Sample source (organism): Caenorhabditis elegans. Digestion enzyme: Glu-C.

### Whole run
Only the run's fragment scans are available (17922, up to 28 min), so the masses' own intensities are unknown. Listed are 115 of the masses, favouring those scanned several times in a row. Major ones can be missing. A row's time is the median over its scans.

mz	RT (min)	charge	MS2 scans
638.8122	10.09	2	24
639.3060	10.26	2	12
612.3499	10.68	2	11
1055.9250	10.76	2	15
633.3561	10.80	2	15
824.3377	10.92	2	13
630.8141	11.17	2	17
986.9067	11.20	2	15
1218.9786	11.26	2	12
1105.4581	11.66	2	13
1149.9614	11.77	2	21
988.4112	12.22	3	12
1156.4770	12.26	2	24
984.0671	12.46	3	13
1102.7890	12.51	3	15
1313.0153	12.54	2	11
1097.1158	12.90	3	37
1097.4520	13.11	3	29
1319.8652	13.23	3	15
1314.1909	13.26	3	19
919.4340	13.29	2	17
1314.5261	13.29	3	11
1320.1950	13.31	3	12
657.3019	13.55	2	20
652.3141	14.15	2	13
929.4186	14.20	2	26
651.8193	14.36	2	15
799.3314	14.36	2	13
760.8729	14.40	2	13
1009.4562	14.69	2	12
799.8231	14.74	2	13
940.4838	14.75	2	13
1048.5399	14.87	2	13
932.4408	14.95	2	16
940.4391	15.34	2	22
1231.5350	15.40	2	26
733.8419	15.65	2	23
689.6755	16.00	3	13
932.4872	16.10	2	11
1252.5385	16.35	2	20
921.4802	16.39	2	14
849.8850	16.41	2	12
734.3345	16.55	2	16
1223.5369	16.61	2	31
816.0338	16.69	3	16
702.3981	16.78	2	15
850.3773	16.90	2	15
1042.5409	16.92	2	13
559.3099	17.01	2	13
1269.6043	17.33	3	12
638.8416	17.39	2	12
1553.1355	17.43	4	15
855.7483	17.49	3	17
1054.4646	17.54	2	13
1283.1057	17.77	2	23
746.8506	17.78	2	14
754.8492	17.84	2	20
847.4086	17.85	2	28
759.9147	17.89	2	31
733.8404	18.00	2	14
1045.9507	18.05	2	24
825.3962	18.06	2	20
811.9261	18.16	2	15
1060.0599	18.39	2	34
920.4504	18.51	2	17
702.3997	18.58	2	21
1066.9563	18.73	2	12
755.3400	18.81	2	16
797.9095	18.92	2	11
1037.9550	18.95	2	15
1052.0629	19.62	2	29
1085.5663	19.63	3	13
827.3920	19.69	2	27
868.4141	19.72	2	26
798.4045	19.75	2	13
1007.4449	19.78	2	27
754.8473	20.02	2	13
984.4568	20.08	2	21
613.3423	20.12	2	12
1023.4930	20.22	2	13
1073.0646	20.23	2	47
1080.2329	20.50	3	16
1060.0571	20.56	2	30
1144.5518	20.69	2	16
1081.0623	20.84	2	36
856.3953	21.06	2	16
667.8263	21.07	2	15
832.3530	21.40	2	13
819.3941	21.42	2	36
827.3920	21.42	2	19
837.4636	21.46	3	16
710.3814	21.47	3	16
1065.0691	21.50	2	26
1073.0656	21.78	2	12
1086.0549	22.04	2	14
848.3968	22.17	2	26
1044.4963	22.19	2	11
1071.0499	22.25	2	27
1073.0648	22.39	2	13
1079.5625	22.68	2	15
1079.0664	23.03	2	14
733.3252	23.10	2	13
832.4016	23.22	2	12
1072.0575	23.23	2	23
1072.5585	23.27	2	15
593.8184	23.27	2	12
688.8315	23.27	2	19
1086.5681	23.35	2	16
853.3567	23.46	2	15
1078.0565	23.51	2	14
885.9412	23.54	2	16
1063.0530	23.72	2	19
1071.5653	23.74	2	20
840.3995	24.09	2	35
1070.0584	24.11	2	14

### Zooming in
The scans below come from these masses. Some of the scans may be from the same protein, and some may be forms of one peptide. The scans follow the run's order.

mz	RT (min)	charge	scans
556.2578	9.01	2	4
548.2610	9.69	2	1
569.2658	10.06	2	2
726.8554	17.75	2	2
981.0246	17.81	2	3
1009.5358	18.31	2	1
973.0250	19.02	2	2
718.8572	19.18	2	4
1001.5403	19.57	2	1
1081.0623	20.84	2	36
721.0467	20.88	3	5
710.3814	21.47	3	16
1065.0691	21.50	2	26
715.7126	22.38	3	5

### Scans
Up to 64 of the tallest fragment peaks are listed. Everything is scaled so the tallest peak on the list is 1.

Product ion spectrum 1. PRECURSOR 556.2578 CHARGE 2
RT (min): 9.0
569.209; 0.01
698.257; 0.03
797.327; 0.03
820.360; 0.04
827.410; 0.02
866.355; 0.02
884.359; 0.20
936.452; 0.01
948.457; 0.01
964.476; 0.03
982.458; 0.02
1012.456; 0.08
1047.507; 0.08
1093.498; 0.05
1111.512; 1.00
Labelled peaks:
884.359  y7
1012.456  y8
820.360  y7-CH4SO
698.257  y5
964.476  b8
797.327  y6
827.410  b7
866.355  y7-H2O
948.457  y8-CH4SO
569.209  y4
Match: VKSVEM[Oxidation]HHE
Estimated confidence: 0.98
Next best: nothing close
Source protein: Elongation factor 1-alpha (eef-1A.1, P53013)

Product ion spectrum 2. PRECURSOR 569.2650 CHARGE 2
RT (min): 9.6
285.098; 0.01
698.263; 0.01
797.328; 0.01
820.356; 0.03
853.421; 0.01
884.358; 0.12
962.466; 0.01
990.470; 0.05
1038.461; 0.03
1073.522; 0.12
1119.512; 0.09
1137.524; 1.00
Labelled peaks:
884.358  y7
990.470  b8
820.356  y7-CH4SO
853.421  b7
797.328  y6
698.263  y5
Match: [Delta:H(2)C(2)]-VKSVEM[Oxidation]HHE
Estimated confidence: 0.40
Next best: nothing close
Source protein: Elongation factor 1-alpha (eef-1A.1, P53013), if the peptide is right

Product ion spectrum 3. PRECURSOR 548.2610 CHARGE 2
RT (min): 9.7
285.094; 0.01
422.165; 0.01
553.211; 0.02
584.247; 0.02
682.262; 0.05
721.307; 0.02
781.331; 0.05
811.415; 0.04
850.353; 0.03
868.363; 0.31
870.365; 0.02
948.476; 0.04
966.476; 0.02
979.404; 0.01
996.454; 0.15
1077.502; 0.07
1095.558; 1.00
Against scan 1, this peptide measures about 15.99 Da lighter. Shifted by that mass: that scan's b7 to 811.415, b8 to 948.476, y5 to 682.262, y6 to 781.331, y7 to 868.363.
Labelled peaks:
868.363  y7
996.454  y8
781.331  y6
682.262  y5
948.476  b8
811.415  b7
850.353  y7-H2O
Match: VKSVEMHHE
Estimated confidence: 0.99
Next best: nothing close
Source protein: Elongation factor 1-alpha (eef-1A.1, P53013)

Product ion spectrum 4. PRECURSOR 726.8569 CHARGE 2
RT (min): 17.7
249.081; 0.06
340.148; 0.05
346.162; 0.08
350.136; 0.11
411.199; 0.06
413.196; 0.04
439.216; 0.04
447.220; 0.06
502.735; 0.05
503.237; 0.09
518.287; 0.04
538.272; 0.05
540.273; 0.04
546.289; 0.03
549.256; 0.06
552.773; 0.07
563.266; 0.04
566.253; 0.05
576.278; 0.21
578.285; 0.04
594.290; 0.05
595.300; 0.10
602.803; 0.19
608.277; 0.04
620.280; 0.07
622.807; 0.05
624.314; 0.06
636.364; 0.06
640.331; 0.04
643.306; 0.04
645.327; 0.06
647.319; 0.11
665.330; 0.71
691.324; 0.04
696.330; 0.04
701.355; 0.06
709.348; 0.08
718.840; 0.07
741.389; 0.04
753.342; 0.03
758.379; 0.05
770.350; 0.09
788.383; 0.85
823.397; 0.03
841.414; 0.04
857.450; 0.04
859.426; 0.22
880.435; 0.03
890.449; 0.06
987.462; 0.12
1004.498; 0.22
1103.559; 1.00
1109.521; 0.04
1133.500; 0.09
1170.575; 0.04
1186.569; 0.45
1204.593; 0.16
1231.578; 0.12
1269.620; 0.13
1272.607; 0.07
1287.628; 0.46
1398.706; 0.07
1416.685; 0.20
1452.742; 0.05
Labelled peaks:
1103.559  b10
788.383  y7
665.330  b6
1287.628  b12-H2O
1186.569  b11-H2O
1004.498  b9
859.426  y8
576.278  b5-H2O
1204.593  b11
987.462  b9-NH3
647.319  b6-H2O
890.449  b8
411.199  int APQN
447.220  b4
594.290  b5
563.266  y5
691.324  y6
841.414  y8-H2O
540.273  int PQNVT
Match: M[Oxidation]VVTFAPQNVTTE
Estimated confidence: 0.99
Next best: nothing close
Source protein: Elongation factor 1-alpha (eef-1A.1, P53013)

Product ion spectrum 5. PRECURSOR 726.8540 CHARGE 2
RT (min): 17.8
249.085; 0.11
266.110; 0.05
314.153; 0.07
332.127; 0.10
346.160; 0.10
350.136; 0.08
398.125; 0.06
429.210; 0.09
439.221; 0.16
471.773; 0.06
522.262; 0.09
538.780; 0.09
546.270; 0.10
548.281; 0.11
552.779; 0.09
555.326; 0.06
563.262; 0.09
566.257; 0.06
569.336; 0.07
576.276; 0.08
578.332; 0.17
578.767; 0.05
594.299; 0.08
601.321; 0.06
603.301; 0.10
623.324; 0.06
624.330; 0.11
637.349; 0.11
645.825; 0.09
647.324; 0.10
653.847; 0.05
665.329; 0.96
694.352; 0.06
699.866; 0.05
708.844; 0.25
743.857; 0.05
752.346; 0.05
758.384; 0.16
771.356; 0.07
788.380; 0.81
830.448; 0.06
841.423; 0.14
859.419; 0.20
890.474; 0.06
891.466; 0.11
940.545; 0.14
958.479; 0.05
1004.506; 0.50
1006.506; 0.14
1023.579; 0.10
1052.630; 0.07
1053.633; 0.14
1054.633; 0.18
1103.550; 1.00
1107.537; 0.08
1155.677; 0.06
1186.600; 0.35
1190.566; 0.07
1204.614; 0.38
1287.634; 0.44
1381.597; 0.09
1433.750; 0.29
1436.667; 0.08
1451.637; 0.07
The same precursor as scan 4 and at about the same time. Shared peaks include that scan's b5, b6, b9, b10, b11, y5, y7 and y8.
Labelled peaks:
1103.550  b10
665.329  b6
788.380  y7
1004.506  b9
1287.634  b12-H2O
1204.614  b11
1186.600  b11-H2O
859.419  y8
647.324  b6-H2O
563.262  y5
429.210  b4-H2O
594.299  b5
576.276  b5-H2O
1107.537  y10
771.356  y7-NH3
Match: M[Oxidation]VVTFAPQNVTTE
Estimated confidence: 0.99
Next best: nothing close
Source protein: Elongation factor 1-alpha (eef-1A.1, P53013)

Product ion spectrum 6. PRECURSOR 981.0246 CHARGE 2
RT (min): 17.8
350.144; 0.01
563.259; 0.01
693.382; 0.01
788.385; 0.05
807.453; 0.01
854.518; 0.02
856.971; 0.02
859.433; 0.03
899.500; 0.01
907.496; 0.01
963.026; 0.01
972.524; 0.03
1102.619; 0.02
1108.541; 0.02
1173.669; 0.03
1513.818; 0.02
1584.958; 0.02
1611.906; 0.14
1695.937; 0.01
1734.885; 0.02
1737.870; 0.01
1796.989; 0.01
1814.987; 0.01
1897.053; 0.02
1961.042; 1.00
Compared with scan 4, the neutral mass is about 508.34 Da heavier. Shared peaks include scan 4's y5 and y7. Moved by the same mass: that scan's b5 to 1102.619 (b10 here), b6 to 1173.669 (b11 here), b10 to 1611.906 (b15 here).
Labelled peaks:
1961.042  prec
1611.906  b15
788.385  y7
859.433  y16-NH3²⁺
1173.669  b11
972.524  prec-NH3²⁺
856.971  b16²⁺
1734.885  y16
1102.619  b10
854.518  b8
907.496  b17²⁺
1695.937  b16-NH3
563.259  y5
1796.989  b17-NH3
Match: IIKPGM[Oxidation]VVTFAPQNVTTE
Estimated confidence: 0.85
Next best: nothing close
Source protein: Elongation factor 1-alpha (eef-1A.1, P53013)

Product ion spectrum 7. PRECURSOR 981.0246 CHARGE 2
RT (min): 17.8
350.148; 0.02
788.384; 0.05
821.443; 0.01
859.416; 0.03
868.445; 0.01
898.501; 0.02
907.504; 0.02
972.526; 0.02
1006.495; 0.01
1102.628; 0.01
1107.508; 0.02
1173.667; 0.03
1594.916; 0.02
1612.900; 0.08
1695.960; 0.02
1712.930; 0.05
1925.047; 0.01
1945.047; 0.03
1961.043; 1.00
Same precursor as scan 6 and at about the same time. The peaks in common include that scan's b10, b11, b17²⁺ and y7.
Labelled peaks:
1961.043  prec
1712.930  b16
788.384  y7
859.416  y8
1173.667  b11
898.501  b17-H2O²⁺
972.526  prec-NH3²⁺
907.504  b17²⁺
1102.628  b10
1006.495  y9
Match: IIKPGM[Oxidation]VVTFAPQNVTTE
Estimated confidence: 0.85
Next best: nothing close
Source protein: Elongation factor 1-alpha (eef-1A.1, P53013)

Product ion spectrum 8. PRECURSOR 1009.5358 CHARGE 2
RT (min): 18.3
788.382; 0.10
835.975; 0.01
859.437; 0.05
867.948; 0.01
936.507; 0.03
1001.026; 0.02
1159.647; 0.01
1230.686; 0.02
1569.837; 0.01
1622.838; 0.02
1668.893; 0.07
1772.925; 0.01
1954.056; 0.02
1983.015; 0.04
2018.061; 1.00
Against scan 6, this peptide measures about 57.02 Da heavier. Shared peaks include that scan's y7. Moved by the same mass: scan 6's b10 to 1159.647 (b11 here), b11 to 1230.686 (b12 here), b15 to 1668.893 (b16 here).
Labelled peaks:
2018.061  prec
788.382  y7
1668.893  b16
859.437  y16-NH3²⁺
1230.686  b12
1001.026  prec-NH3²⁺
1569.837  b15
867.948  y16²⁺
1159.647  b11
Match: GIIKPGM[Oxidation]VVTFAPQNVTTE
Estimated confidence: 0.85
Next best: nothing close
Source protein: Elongation factor 1-alpha (eef-1A.1, P53013)

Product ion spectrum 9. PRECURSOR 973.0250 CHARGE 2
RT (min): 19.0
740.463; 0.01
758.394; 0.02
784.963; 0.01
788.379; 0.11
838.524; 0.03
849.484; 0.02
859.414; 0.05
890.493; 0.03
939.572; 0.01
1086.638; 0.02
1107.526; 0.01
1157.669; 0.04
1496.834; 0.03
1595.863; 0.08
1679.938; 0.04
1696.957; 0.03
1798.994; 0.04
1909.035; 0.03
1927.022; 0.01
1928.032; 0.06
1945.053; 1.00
Compared with scan 6, this peptide measures about 16.00 Da lighter. The peaks in common include that scan's y7. Moved by the same mass: that scan's b8 to 838.524, b10 to 1086.638, b11 to 1157.669.
Labelled peaks:
1945.053  prec
788.379  y7
859.414  y8
1157.669  b11
1679.938  b16-NH3
1696.957  b16
890.493  b17-H2O²⁺
1496.834  b14
838.524  b8
1086.638  b10
1107.526  y10
939.572  b9
Match: IIKPGMVVTFAPQNVTTE
Estimated confidence: 0.90
Next best: nothing close
Source protein: Elongation factor 1-alpha (eef-1A.1, P53013)

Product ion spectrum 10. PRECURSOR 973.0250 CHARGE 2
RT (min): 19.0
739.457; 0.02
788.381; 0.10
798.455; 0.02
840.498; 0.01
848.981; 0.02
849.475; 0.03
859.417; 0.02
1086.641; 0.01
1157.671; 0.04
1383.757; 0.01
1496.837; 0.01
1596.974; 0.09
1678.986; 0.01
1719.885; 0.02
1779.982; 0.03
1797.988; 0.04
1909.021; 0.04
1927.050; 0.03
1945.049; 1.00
The same precursor as scan 9 and at about the same time. Recurring here: that scan's b10, b11, b14, y7 and y8.
Labelled peaks:
1945.049  prec
788.381  y7
1157.671  b11
1797.988  b17
849.475  b16²⁺ iso1
1779.982  b17-H2O
859.417  y8
739.457  b7
848.981  b16²⁺
798.455  b15²⁺
1086.641  b10
1496.837  b14
Match: IIKPGMVVTFAPQNVTTE
Estimated confidence: 0.90
Next best: nothing close
Source protein: Elongation factor 1-alpha (eef-1A.1, P53013)

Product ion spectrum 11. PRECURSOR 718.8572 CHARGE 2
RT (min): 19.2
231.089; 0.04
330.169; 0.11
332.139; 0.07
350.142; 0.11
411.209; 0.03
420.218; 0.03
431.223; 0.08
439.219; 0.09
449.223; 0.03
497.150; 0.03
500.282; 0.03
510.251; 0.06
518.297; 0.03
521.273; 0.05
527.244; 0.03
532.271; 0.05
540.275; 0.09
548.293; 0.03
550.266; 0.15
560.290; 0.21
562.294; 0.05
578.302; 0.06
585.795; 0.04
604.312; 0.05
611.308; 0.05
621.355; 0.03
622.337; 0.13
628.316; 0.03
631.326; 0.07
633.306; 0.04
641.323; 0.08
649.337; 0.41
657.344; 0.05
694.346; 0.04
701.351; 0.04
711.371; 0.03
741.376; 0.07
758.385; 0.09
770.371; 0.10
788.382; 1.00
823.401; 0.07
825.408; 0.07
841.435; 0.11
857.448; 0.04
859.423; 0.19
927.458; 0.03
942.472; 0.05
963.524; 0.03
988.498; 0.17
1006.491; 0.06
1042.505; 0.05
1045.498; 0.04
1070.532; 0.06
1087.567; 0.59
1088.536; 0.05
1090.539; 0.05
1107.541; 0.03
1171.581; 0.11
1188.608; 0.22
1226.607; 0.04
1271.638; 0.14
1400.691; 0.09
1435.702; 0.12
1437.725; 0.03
Compared with scan 5, this peptide measures about 15.99 Da lighter. Recurring here: scan 5's y7, y8 and y10. Moved by the same mass: that scan's b5 to 578.302, b6 to 649.337, b9 to 988.498, b10 to 1087.567, b11 to 1188.608.
Labelled peaks:
788.382  y7
1087.567  b10
649.337  b6
1188.608  b11
560.290  b5-H2O
859.423  y8
988.498  b9
1271.638  b12-H2O
1171.581  b11-NH3
770.371  y7-H2O
431.223  y4-H2O
631.326  b6-H2O
578.302  b5
1070.532  b10-NH3
1006.491  y9
1107.541  y10
449.223  y4
Match: MVVTFAPQNVTTE
Estimated confidence: 0.99
Next best: nothing close
Source protein: Elongation factor 1-alpha (eef-1A.1, P53013)

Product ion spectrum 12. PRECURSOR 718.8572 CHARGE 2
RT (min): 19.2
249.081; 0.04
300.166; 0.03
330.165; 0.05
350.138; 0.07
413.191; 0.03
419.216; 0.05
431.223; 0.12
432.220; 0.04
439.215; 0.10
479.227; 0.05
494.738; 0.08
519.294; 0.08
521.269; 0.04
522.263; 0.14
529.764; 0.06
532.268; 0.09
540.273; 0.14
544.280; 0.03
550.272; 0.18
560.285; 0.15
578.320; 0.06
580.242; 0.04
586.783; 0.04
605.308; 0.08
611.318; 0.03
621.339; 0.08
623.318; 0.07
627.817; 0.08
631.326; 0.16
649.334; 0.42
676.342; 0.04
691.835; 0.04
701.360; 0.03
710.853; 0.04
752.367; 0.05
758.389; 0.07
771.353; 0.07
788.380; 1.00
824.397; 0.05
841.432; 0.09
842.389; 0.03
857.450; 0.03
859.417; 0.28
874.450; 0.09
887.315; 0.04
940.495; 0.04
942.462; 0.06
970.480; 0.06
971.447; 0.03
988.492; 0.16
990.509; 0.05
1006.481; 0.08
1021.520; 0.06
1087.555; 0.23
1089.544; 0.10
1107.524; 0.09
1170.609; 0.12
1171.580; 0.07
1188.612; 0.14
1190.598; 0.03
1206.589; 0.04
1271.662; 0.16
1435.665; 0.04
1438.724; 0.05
Same precursor as scan 11 and at about the same time. The peaks in common include that scan's b6, b9, b10, b11, y7, y8, y9 and y10.
Labelled peaks:
788.380  y7
649.334  b6
859.417  y8
1087.555  b10
631.326  b6-H2O
1271.662  b12-H2O
988.492  b9
560.285  b5-H2O
1188.612  b11
540.273  int PQNVT
1170.609  b11-H2O
874.450  b8
1107.524  y10
621.339  a6
1006.481  y9
771.353  y7-NH3
1171.580  b11-NH3
970.480  b9-H2O
1206.589  y11
971.447  b9-NH3
842.389  y8-NH3
Match: MVVTFAPQNVTTE
Estimated confidence: 0.99
Next best: nothing close
Source protein: Elongation factor 1-alpha (eef-1A.1, P53013)

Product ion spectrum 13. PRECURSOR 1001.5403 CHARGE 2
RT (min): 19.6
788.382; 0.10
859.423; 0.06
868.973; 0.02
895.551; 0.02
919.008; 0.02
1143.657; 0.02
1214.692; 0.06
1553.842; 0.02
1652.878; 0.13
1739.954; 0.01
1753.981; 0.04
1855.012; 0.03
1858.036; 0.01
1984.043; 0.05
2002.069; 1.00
Relative to scan 8, the neutral mass is about 15.99 Da lighter. Shared peaks include that scan's y7. Shifted by that mass: scan 8's b11 to 1143.657, b12 to 1214.692, b15 to 1553.842.
Labelled peaks:
2002.069  prec
788.382  y7
1214.692  b12
859.423  y8
1753.981  b17
1855.012  b18
895.551  b9
1553.842  b15
1143.657  b11
868.973  b17-NH3²⁺
919.008  b18-H2O²⁺
Match: GIIKPGMVVTFAPQNVTTE
Estimated confidence: 0.90
Next best: nothing close
Source protein: Elongation factor 1-alpha (eef-1A.1, P53013)

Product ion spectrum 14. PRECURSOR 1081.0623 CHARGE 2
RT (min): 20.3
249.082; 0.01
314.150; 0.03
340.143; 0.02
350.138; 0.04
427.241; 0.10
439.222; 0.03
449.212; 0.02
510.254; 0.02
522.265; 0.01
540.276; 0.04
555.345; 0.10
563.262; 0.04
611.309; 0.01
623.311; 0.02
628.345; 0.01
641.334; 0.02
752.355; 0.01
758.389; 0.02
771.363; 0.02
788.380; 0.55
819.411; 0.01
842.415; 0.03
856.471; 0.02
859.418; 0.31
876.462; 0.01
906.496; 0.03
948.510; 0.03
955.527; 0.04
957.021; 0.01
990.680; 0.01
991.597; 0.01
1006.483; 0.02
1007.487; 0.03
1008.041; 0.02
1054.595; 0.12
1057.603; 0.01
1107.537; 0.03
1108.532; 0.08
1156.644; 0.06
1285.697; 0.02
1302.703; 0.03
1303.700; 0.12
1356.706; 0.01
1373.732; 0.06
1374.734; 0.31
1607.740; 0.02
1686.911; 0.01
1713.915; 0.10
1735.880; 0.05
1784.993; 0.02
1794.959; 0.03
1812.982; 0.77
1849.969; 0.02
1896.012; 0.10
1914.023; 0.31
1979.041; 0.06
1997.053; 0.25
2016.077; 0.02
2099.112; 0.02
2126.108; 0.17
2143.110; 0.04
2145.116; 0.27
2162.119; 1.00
Relative to scan 8, the neutral mass is about 143.05 Da heavier. Shared peaks include that scan's y7. Moved by the same mass: scan 8's b11 to 1302.703 (b12 here), b12 to 1373.732 (b13 here).
Labelled peaks:
788.380  y7
859.418  y8
1997.053  b19-NH3
1054.595  b10
555.345  b5
1896.012  b18-NH3
1373.732  b13
955.527  b9
540.276  int PQNVT
563.262  y5
1302.703  b12
948.510  b18-NH3²⁺
1794.959  b17-NH3
1007.487  y9 iso1
1107.537  y10
906.496  b17²⁺
1006.483  y9
856.471  b8
1285.697  b12-NH3
771.363  y7-NH3
1356.706  b13-NH3
957.021  b18²⁺
Match: [Acetyl]-TGIIKPGM[Oxidation]VVTFAPQNVTTE
Estimated confidence: 0.55
Next best: nothing close
Source protein: Elongation factor 1-alpha (eef-1A.1, P53013), if the peptide is right

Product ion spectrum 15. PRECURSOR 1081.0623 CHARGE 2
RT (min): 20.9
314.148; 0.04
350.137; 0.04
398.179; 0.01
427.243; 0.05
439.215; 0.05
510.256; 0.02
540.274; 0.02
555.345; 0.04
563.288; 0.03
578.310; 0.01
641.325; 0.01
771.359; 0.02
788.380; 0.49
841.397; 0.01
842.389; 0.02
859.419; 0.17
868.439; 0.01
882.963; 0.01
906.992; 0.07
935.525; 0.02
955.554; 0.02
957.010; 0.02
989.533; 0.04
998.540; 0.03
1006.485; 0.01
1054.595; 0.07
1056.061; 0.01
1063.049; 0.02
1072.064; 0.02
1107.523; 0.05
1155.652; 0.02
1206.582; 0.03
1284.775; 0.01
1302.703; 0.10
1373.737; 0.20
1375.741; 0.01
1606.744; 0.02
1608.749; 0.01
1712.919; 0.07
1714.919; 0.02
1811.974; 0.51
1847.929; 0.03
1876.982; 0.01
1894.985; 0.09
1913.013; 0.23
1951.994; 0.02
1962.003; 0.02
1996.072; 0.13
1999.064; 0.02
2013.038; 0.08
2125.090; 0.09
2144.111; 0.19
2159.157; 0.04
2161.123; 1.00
Relative to scan 8, this peptide measures about 143.05 Da heavier. Recurring here: that scan's y7. Shifted by that mass: that scan's b11 to 1302.703 (b12 here), b12 to 1373.737 (b13 here), b15 to 1712.919 (b16 here), b16 to 1811.974 (b17 here).
Labelled peaks:
2161.123  prec
1811.974  b17
788.380  y7
1913.013  b18
1373.737  b13
859.419  y8
1996.072  b19-H2O
1302.703  b12
1894.985  b18-H2O
1712.919  b16
1054.595  b10
1107.523  y10
555.345  b5
1847.929  y17
998.540  b19-H2O²⁺
1206.582  y11
771.359  y7-NH3
1072.064  prec-H2O²⁺
842.389  y8-NH3
540.274  int PQNVT
957.010  b18²⁺
1155.652  b11
641.325  int PQNVTT
1006.485  y9
841.397  y8-H2O
Match: [Acetyl]-TGIIKPGM[Oxidation]VVTFAPQNVTTE
Estimated confidence: 0.80
Next best: nothing close
Source protein: Elongation factor 1-alpha (eef-1A.1, P53013), if the peptide is right

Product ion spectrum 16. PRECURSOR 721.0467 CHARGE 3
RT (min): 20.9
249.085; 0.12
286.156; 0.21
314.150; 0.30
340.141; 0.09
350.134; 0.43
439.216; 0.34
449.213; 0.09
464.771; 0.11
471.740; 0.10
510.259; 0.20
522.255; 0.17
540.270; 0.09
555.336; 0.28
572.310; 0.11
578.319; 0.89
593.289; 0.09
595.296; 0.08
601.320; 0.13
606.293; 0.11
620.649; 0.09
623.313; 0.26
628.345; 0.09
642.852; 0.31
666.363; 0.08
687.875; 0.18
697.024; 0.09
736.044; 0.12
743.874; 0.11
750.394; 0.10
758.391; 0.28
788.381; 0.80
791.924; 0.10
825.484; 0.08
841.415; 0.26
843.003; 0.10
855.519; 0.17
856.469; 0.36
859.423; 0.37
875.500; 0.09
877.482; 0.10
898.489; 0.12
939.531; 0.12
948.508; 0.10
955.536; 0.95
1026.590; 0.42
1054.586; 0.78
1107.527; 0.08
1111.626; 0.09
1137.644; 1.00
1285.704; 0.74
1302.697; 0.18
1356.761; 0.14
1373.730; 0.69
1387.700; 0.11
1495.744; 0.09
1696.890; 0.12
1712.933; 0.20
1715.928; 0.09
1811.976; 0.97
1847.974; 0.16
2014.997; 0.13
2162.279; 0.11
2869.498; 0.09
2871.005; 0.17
Labelled peaks:
1137.644  b11-H2O
1811.976  b17
955.536  b9
578.319  b11²⁺
788.381  y7
1054.586  b10
1285.704  b12-NH3
1373.730  b13
859.423  y8
856.469  b8
642.852  b12-H2O²⁺
841.415  y8-H2O
1712.933  b16
1302.697  b12
1847.974  y17
948.508  b18-NH3²⁺
1107.527  y10
Match: [Acetyl]-TGIIKPGM[Oxidation]VVTFAPQNVTTE
Estimated confidence: 0.30
Next best: nothing close
Source protein: Elongation factor 1-alpha (eef-1A.1, P53013), if the peptide is right

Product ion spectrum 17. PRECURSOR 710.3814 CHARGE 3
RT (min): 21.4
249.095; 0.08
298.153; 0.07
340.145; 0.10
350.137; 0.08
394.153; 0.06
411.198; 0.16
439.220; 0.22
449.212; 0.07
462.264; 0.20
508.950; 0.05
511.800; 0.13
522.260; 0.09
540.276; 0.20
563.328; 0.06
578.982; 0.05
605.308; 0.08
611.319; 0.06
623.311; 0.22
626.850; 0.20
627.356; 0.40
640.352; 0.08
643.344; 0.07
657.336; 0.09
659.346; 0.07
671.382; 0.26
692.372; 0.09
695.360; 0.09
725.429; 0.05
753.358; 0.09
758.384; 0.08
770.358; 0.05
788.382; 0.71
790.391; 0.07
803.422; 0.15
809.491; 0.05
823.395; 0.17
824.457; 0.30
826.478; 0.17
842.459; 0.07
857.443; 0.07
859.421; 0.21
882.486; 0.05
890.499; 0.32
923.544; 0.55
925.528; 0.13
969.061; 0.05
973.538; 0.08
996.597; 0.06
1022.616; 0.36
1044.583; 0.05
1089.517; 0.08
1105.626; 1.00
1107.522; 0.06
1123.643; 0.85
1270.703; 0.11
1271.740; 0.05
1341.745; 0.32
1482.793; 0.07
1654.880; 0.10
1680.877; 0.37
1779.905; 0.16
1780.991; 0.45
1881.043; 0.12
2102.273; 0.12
Labelled peaks: no ion series assigned
Match: unidentified

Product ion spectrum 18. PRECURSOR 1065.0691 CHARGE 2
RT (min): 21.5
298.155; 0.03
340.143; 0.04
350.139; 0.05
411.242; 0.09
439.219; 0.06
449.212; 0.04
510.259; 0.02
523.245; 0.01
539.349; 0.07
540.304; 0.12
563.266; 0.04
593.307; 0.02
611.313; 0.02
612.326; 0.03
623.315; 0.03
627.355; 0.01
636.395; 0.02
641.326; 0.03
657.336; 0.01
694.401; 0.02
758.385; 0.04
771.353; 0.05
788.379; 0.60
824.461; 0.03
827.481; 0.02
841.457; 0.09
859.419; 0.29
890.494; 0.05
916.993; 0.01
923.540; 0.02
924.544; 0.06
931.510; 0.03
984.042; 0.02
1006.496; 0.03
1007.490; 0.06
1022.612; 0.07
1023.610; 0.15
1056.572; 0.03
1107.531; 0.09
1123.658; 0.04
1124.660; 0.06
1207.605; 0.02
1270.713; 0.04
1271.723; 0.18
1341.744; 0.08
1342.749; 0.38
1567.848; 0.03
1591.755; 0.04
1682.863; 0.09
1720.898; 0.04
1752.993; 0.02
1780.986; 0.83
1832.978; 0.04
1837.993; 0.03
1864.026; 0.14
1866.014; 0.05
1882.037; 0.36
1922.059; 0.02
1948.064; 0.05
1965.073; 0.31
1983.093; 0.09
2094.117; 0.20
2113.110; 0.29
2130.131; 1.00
Labelled peaks:
788.379  y7
1965.073  b19-NH3
859.419  y8
1864.026  b18-NH3
1107.531  y10
1341.744  b13
1022.612  b10
539.349  b5
771.353  y7-NH3
890.494  b17²⁺
1270.713  b12
563.266  y5
1123.658  b11
1056.572  prec-NH3²⁺
824.461  b8
641.326  int PQNVTT
1006.496  y9
923.540  b9
627.355  b12-NH3²⁺
Match: [Delta:H(2)C(2)]-TGIIKPGMVVTFAPQNVTTE
Estimated confidence: 0.35
Next best: nothing close
Source protein: Elongation factor 1-alpha (eef-1A.1, P53013), if the peptide is right

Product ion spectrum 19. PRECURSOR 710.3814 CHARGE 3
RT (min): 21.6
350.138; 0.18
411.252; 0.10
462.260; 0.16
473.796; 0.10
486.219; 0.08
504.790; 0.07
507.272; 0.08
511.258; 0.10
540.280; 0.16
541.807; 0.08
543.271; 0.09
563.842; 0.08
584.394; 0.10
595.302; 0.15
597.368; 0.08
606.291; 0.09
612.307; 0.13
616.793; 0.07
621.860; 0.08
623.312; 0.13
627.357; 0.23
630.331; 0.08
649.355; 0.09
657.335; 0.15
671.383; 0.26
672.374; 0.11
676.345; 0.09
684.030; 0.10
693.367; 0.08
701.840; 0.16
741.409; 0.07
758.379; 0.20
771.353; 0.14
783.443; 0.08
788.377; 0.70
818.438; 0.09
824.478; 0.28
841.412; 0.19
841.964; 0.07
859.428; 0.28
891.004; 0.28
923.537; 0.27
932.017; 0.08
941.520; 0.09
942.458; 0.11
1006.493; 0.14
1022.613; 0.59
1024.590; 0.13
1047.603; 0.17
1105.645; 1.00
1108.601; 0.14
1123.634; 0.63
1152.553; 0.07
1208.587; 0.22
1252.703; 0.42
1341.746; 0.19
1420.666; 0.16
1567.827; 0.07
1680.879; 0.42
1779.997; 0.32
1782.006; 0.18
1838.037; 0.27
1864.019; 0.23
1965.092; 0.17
Labelled peaks:
1105.645  b11-H2O
788.377  y7
1123.634  b11
1022.613  b10
1252.703  b12-H2O
1779.997  b17
859.428  y8
824.478  b8
923.537  b9
671.383  b13²⁺
1864.019  b18-NH3
627.357  b12-NH3²⁺
1341.746  b13
841.412  y8-H2O
540.280  int PQNVT
1006.493  y9
771.353  y7-NH3
411.252  b4
932.017  b18-H2O²⁺
Match: [Delta:H(2)C(2)]-TGIIKPGMVVTFAPQNVTTE
Estimated confidence: 0.25
Next best: nothing close
Source protein: Elongation factor 1-alpha (eef-1A.1, P53013), if the peptide is right

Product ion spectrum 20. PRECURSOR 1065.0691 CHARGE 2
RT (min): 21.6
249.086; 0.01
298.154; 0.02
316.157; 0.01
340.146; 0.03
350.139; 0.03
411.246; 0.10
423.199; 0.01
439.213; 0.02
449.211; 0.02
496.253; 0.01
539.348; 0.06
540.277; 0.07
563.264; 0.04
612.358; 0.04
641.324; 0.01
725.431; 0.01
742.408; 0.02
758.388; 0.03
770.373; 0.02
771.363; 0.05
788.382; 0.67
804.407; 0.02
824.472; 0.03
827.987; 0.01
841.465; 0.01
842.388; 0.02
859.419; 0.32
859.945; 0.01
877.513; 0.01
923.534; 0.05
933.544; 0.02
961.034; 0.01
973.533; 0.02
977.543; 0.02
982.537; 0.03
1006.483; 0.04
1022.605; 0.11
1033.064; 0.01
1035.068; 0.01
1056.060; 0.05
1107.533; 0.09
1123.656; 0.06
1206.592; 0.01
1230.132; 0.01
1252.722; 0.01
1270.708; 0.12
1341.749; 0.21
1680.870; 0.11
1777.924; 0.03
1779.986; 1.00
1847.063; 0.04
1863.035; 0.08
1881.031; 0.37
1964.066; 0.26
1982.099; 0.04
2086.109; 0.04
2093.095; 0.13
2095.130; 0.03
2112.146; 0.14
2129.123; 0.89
Against scan 13, this peptide measures about 127.06 Da heavier. The peaks in common include that scan's y7 and y8. Moved by the same mass: scan 13's b9 to 1022.605 (b10 here), b11 to 1270.708 (b12 here), b12 to 1341.749 (b13 here), b17 to 1881.031 (b18 here), b18 to 1982.099 (b19 here).
Labelled peaks:
1779.986  b17
2129.123  prec
788.382  y7
1881.031  b18
859.419  y8
1964.066  b19-H2O
1341.749  b13
1270.708  b12
1022.605  b10
1107.533  y10
1863.035  b18-H2O
540.277  int PQNVT
1123.656  b11
539.348  b5
771.363  y7-NH3
923.534  b9
1056.060  prec-H2O²⁺
1006.483  y9
1982.099  b19
563.264  y5
824.472  b8
982.537  b19-H2O²⁺
770.373  y7-H2O
842.388  y8-NH3
641.324  int PQNVTT
1206.592  y11
859.945  y16²⁺
1252.722  b12-H2O
Match: [Delta:H(2)C(2)]-TGIIKPGMVVTFAPQNVTTE
Estimated confidence: 0.60
Next best: nothing close
Source protein: Elongation factor 1-alpha (eef-1A.1, P53013), if the peptide is right

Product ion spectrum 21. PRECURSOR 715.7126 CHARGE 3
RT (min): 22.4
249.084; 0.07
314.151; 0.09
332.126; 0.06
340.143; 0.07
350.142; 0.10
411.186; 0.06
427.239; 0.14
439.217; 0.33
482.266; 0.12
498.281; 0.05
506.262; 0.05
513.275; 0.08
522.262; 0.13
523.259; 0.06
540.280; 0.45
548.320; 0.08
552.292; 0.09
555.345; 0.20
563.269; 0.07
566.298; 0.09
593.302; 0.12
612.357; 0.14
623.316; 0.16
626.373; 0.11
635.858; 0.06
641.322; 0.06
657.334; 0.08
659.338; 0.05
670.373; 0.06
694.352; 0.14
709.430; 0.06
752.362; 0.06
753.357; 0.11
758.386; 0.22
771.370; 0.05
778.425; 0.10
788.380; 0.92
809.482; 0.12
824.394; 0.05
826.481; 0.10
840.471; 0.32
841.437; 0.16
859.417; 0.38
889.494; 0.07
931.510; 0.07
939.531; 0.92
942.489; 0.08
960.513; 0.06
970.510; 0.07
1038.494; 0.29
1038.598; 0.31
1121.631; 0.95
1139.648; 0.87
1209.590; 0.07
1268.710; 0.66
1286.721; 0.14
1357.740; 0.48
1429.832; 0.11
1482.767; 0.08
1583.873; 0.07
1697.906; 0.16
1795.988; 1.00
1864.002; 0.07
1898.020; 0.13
Labelled peaks:
1795.988  b17
1121.631  b11-H2O
788.380  y7
939.531  b9
1139.648  b11
1268.710  b12-H2O
1357.740  b13
540.280  int PQNVT
859.417  y8
840.471  b8
1038.598  b10
555.345  b5
1286.721  b12
889.494  b17-H2O²⁺
563.269  y5
670.373  b13-H2O²⁺
709.430  b7
641.322  int PQNVTT
Match: [Acetyl]-TGIIKPGMVVTFAPQNVTTE
Estimated confidence: 0.40
Next best: nothing close
Source protein: Elongation factor 1-alpha (eef-1A.1, P53013), if the peptide is right

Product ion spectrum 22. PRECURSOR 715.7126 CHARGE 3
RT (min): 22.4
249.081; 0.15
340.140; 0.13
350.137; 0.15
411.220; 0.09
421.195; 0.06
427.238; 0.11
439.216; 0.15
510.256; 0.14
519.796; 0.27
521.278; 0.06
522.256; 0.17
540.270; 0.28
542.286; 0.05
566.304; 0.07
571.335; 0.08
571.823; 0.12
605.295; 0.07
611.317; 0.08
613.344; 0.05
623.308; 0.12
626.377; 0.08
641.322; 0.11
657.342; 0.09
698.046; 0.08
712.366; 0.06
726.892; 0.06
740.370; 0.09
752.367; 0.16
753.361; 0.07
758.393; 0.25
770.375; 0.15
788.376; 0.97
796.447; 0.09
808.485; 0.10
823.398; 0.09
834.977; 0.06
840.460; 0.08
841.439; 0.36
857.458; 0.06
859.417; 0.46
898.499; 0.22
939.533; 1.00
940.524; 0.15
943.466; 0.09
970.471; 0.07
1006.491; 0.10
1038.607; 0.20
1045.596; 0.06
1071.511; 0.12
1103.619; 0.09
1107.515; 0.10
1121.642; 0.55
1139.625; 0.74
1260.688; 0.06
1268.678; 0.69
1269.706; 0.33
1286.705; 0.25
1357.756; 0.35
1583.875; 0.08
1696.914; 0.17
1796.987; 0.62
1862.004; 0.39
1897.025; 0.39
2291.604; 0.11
Labelled peaks: no ion series assigned
Match: unidentified

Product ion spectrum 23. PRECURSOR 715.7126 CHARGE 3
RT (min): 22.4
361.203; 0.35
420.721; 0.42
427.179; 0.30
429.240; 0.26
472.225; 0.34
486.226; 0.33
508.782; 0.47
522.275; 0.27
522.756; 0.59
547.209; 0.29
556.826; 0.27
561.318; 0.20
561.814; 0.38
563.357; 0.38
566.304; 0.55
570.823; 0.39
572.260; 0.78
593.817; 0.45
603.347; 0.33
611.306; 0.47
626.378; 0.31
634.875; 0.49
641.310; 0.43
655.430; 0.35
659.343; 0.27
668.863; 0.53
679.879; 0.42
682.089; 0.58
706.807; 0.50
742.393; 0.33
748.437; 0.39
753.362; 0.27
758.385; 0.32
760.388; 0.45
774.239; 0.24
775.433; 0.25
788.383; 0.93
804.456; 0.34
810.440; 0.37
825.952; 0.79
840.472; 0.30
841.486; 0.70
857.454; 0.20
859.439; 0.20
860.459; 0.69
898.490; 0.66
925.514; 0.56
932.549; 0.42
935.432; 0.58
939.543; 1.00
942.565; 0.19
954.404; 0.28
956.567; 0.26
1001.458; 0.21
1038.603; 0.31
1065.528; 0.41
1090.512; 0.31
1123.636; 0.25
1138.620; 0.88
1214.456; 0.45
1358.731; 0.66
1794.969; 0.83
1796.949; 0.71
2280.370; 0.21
Labelled peaks:
939.543  b9
788.383  y7
898.490  b17²⁺
561.814  b11-NH3²⁺
1090.512  y10-NH3
1038.603  b10
840.472  b8
561.318  b11-H2O²⁺
859.439  y16-NH3²⁺
Match: [Delta:H(2)C(2)]-TGIIKPGM[Oxidation]VVTFAPQNVTTE
Estimated confidence: 0.25
Next best: nothing close
Source protein: Elongation factor 1-alpha (eef-1A.1, P53013), if the peptide is right

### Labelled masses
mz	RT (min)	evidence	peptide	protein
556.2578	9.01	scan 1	VKSVEM[Oxidation]HHE	eef-1A.1
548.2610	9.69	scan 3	VKSVEMHHE	eef-1A.1
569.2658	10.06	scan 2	[Delta:H(2)C(2)]-VKSVEM[Oxidation]HHE (only a guess)	eef-1A.1, if the peptide is right
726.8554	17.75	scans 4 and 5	M[Oxidation]VVTFAPQNVTTE	eef-1A.1
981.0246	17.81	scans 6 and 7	IIKPGM[Oxidation]VVTFAPQNVTTE	eef-1A.1
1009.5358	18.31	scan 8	GIIKPGM[Oxidation]VVTFAPQNVTTE	eef-1A.1
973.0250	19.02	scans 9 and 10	IIKPGMVVTFAPQNVTTE	eef-1A.1
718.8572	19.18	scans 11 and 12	MVVTFAPQNVTTE	eef-1A.1
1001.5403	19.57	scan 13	GIIKPGMVVTFAPQNVTTE	eef-1A.1
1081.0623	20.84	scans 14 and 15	[Acetyl]-TGIIKPGM[Oxidation]VVTFAPQNVTTE (uncertain)	eef-1A.1, if the peptide is right
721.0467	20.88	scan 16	[Acetyl]-TGIIKPGM[Oxidation]VVTFAPQNVTTE (only a guess)	eef-1A.1, if the peptide is right
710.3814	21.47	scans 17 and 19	[Delta:H(2)C(2)]-TGIIKPGMVVTFAPQNVTTE (only a guess)	eef-1A.1, if the peptide is right
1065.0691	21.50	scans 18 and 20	[Delta:H(2)C(2)]-TGIIKPGMVVTFAPQNVTTE (uncertain)	eef-1A.1, if the peptide is right
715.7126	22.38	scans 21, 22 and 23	[Acetyl]-TGIIKPGMVVTFAPQNVTTE (only a guess)	eef-1A.1, if the peptide is right

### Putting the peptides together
- Scans 1, 3, 4, 5, 6, 7, 8, 9, 10, 11, 12 and 13: 4 peptides of Elongation factor 1-alpha (eef-1A.1, P53013). These scans cover residues 270-297 of its 463 residues. Scans 2, 14, 15, 16, 18, 19, 20, 21 and 23 may belong here too.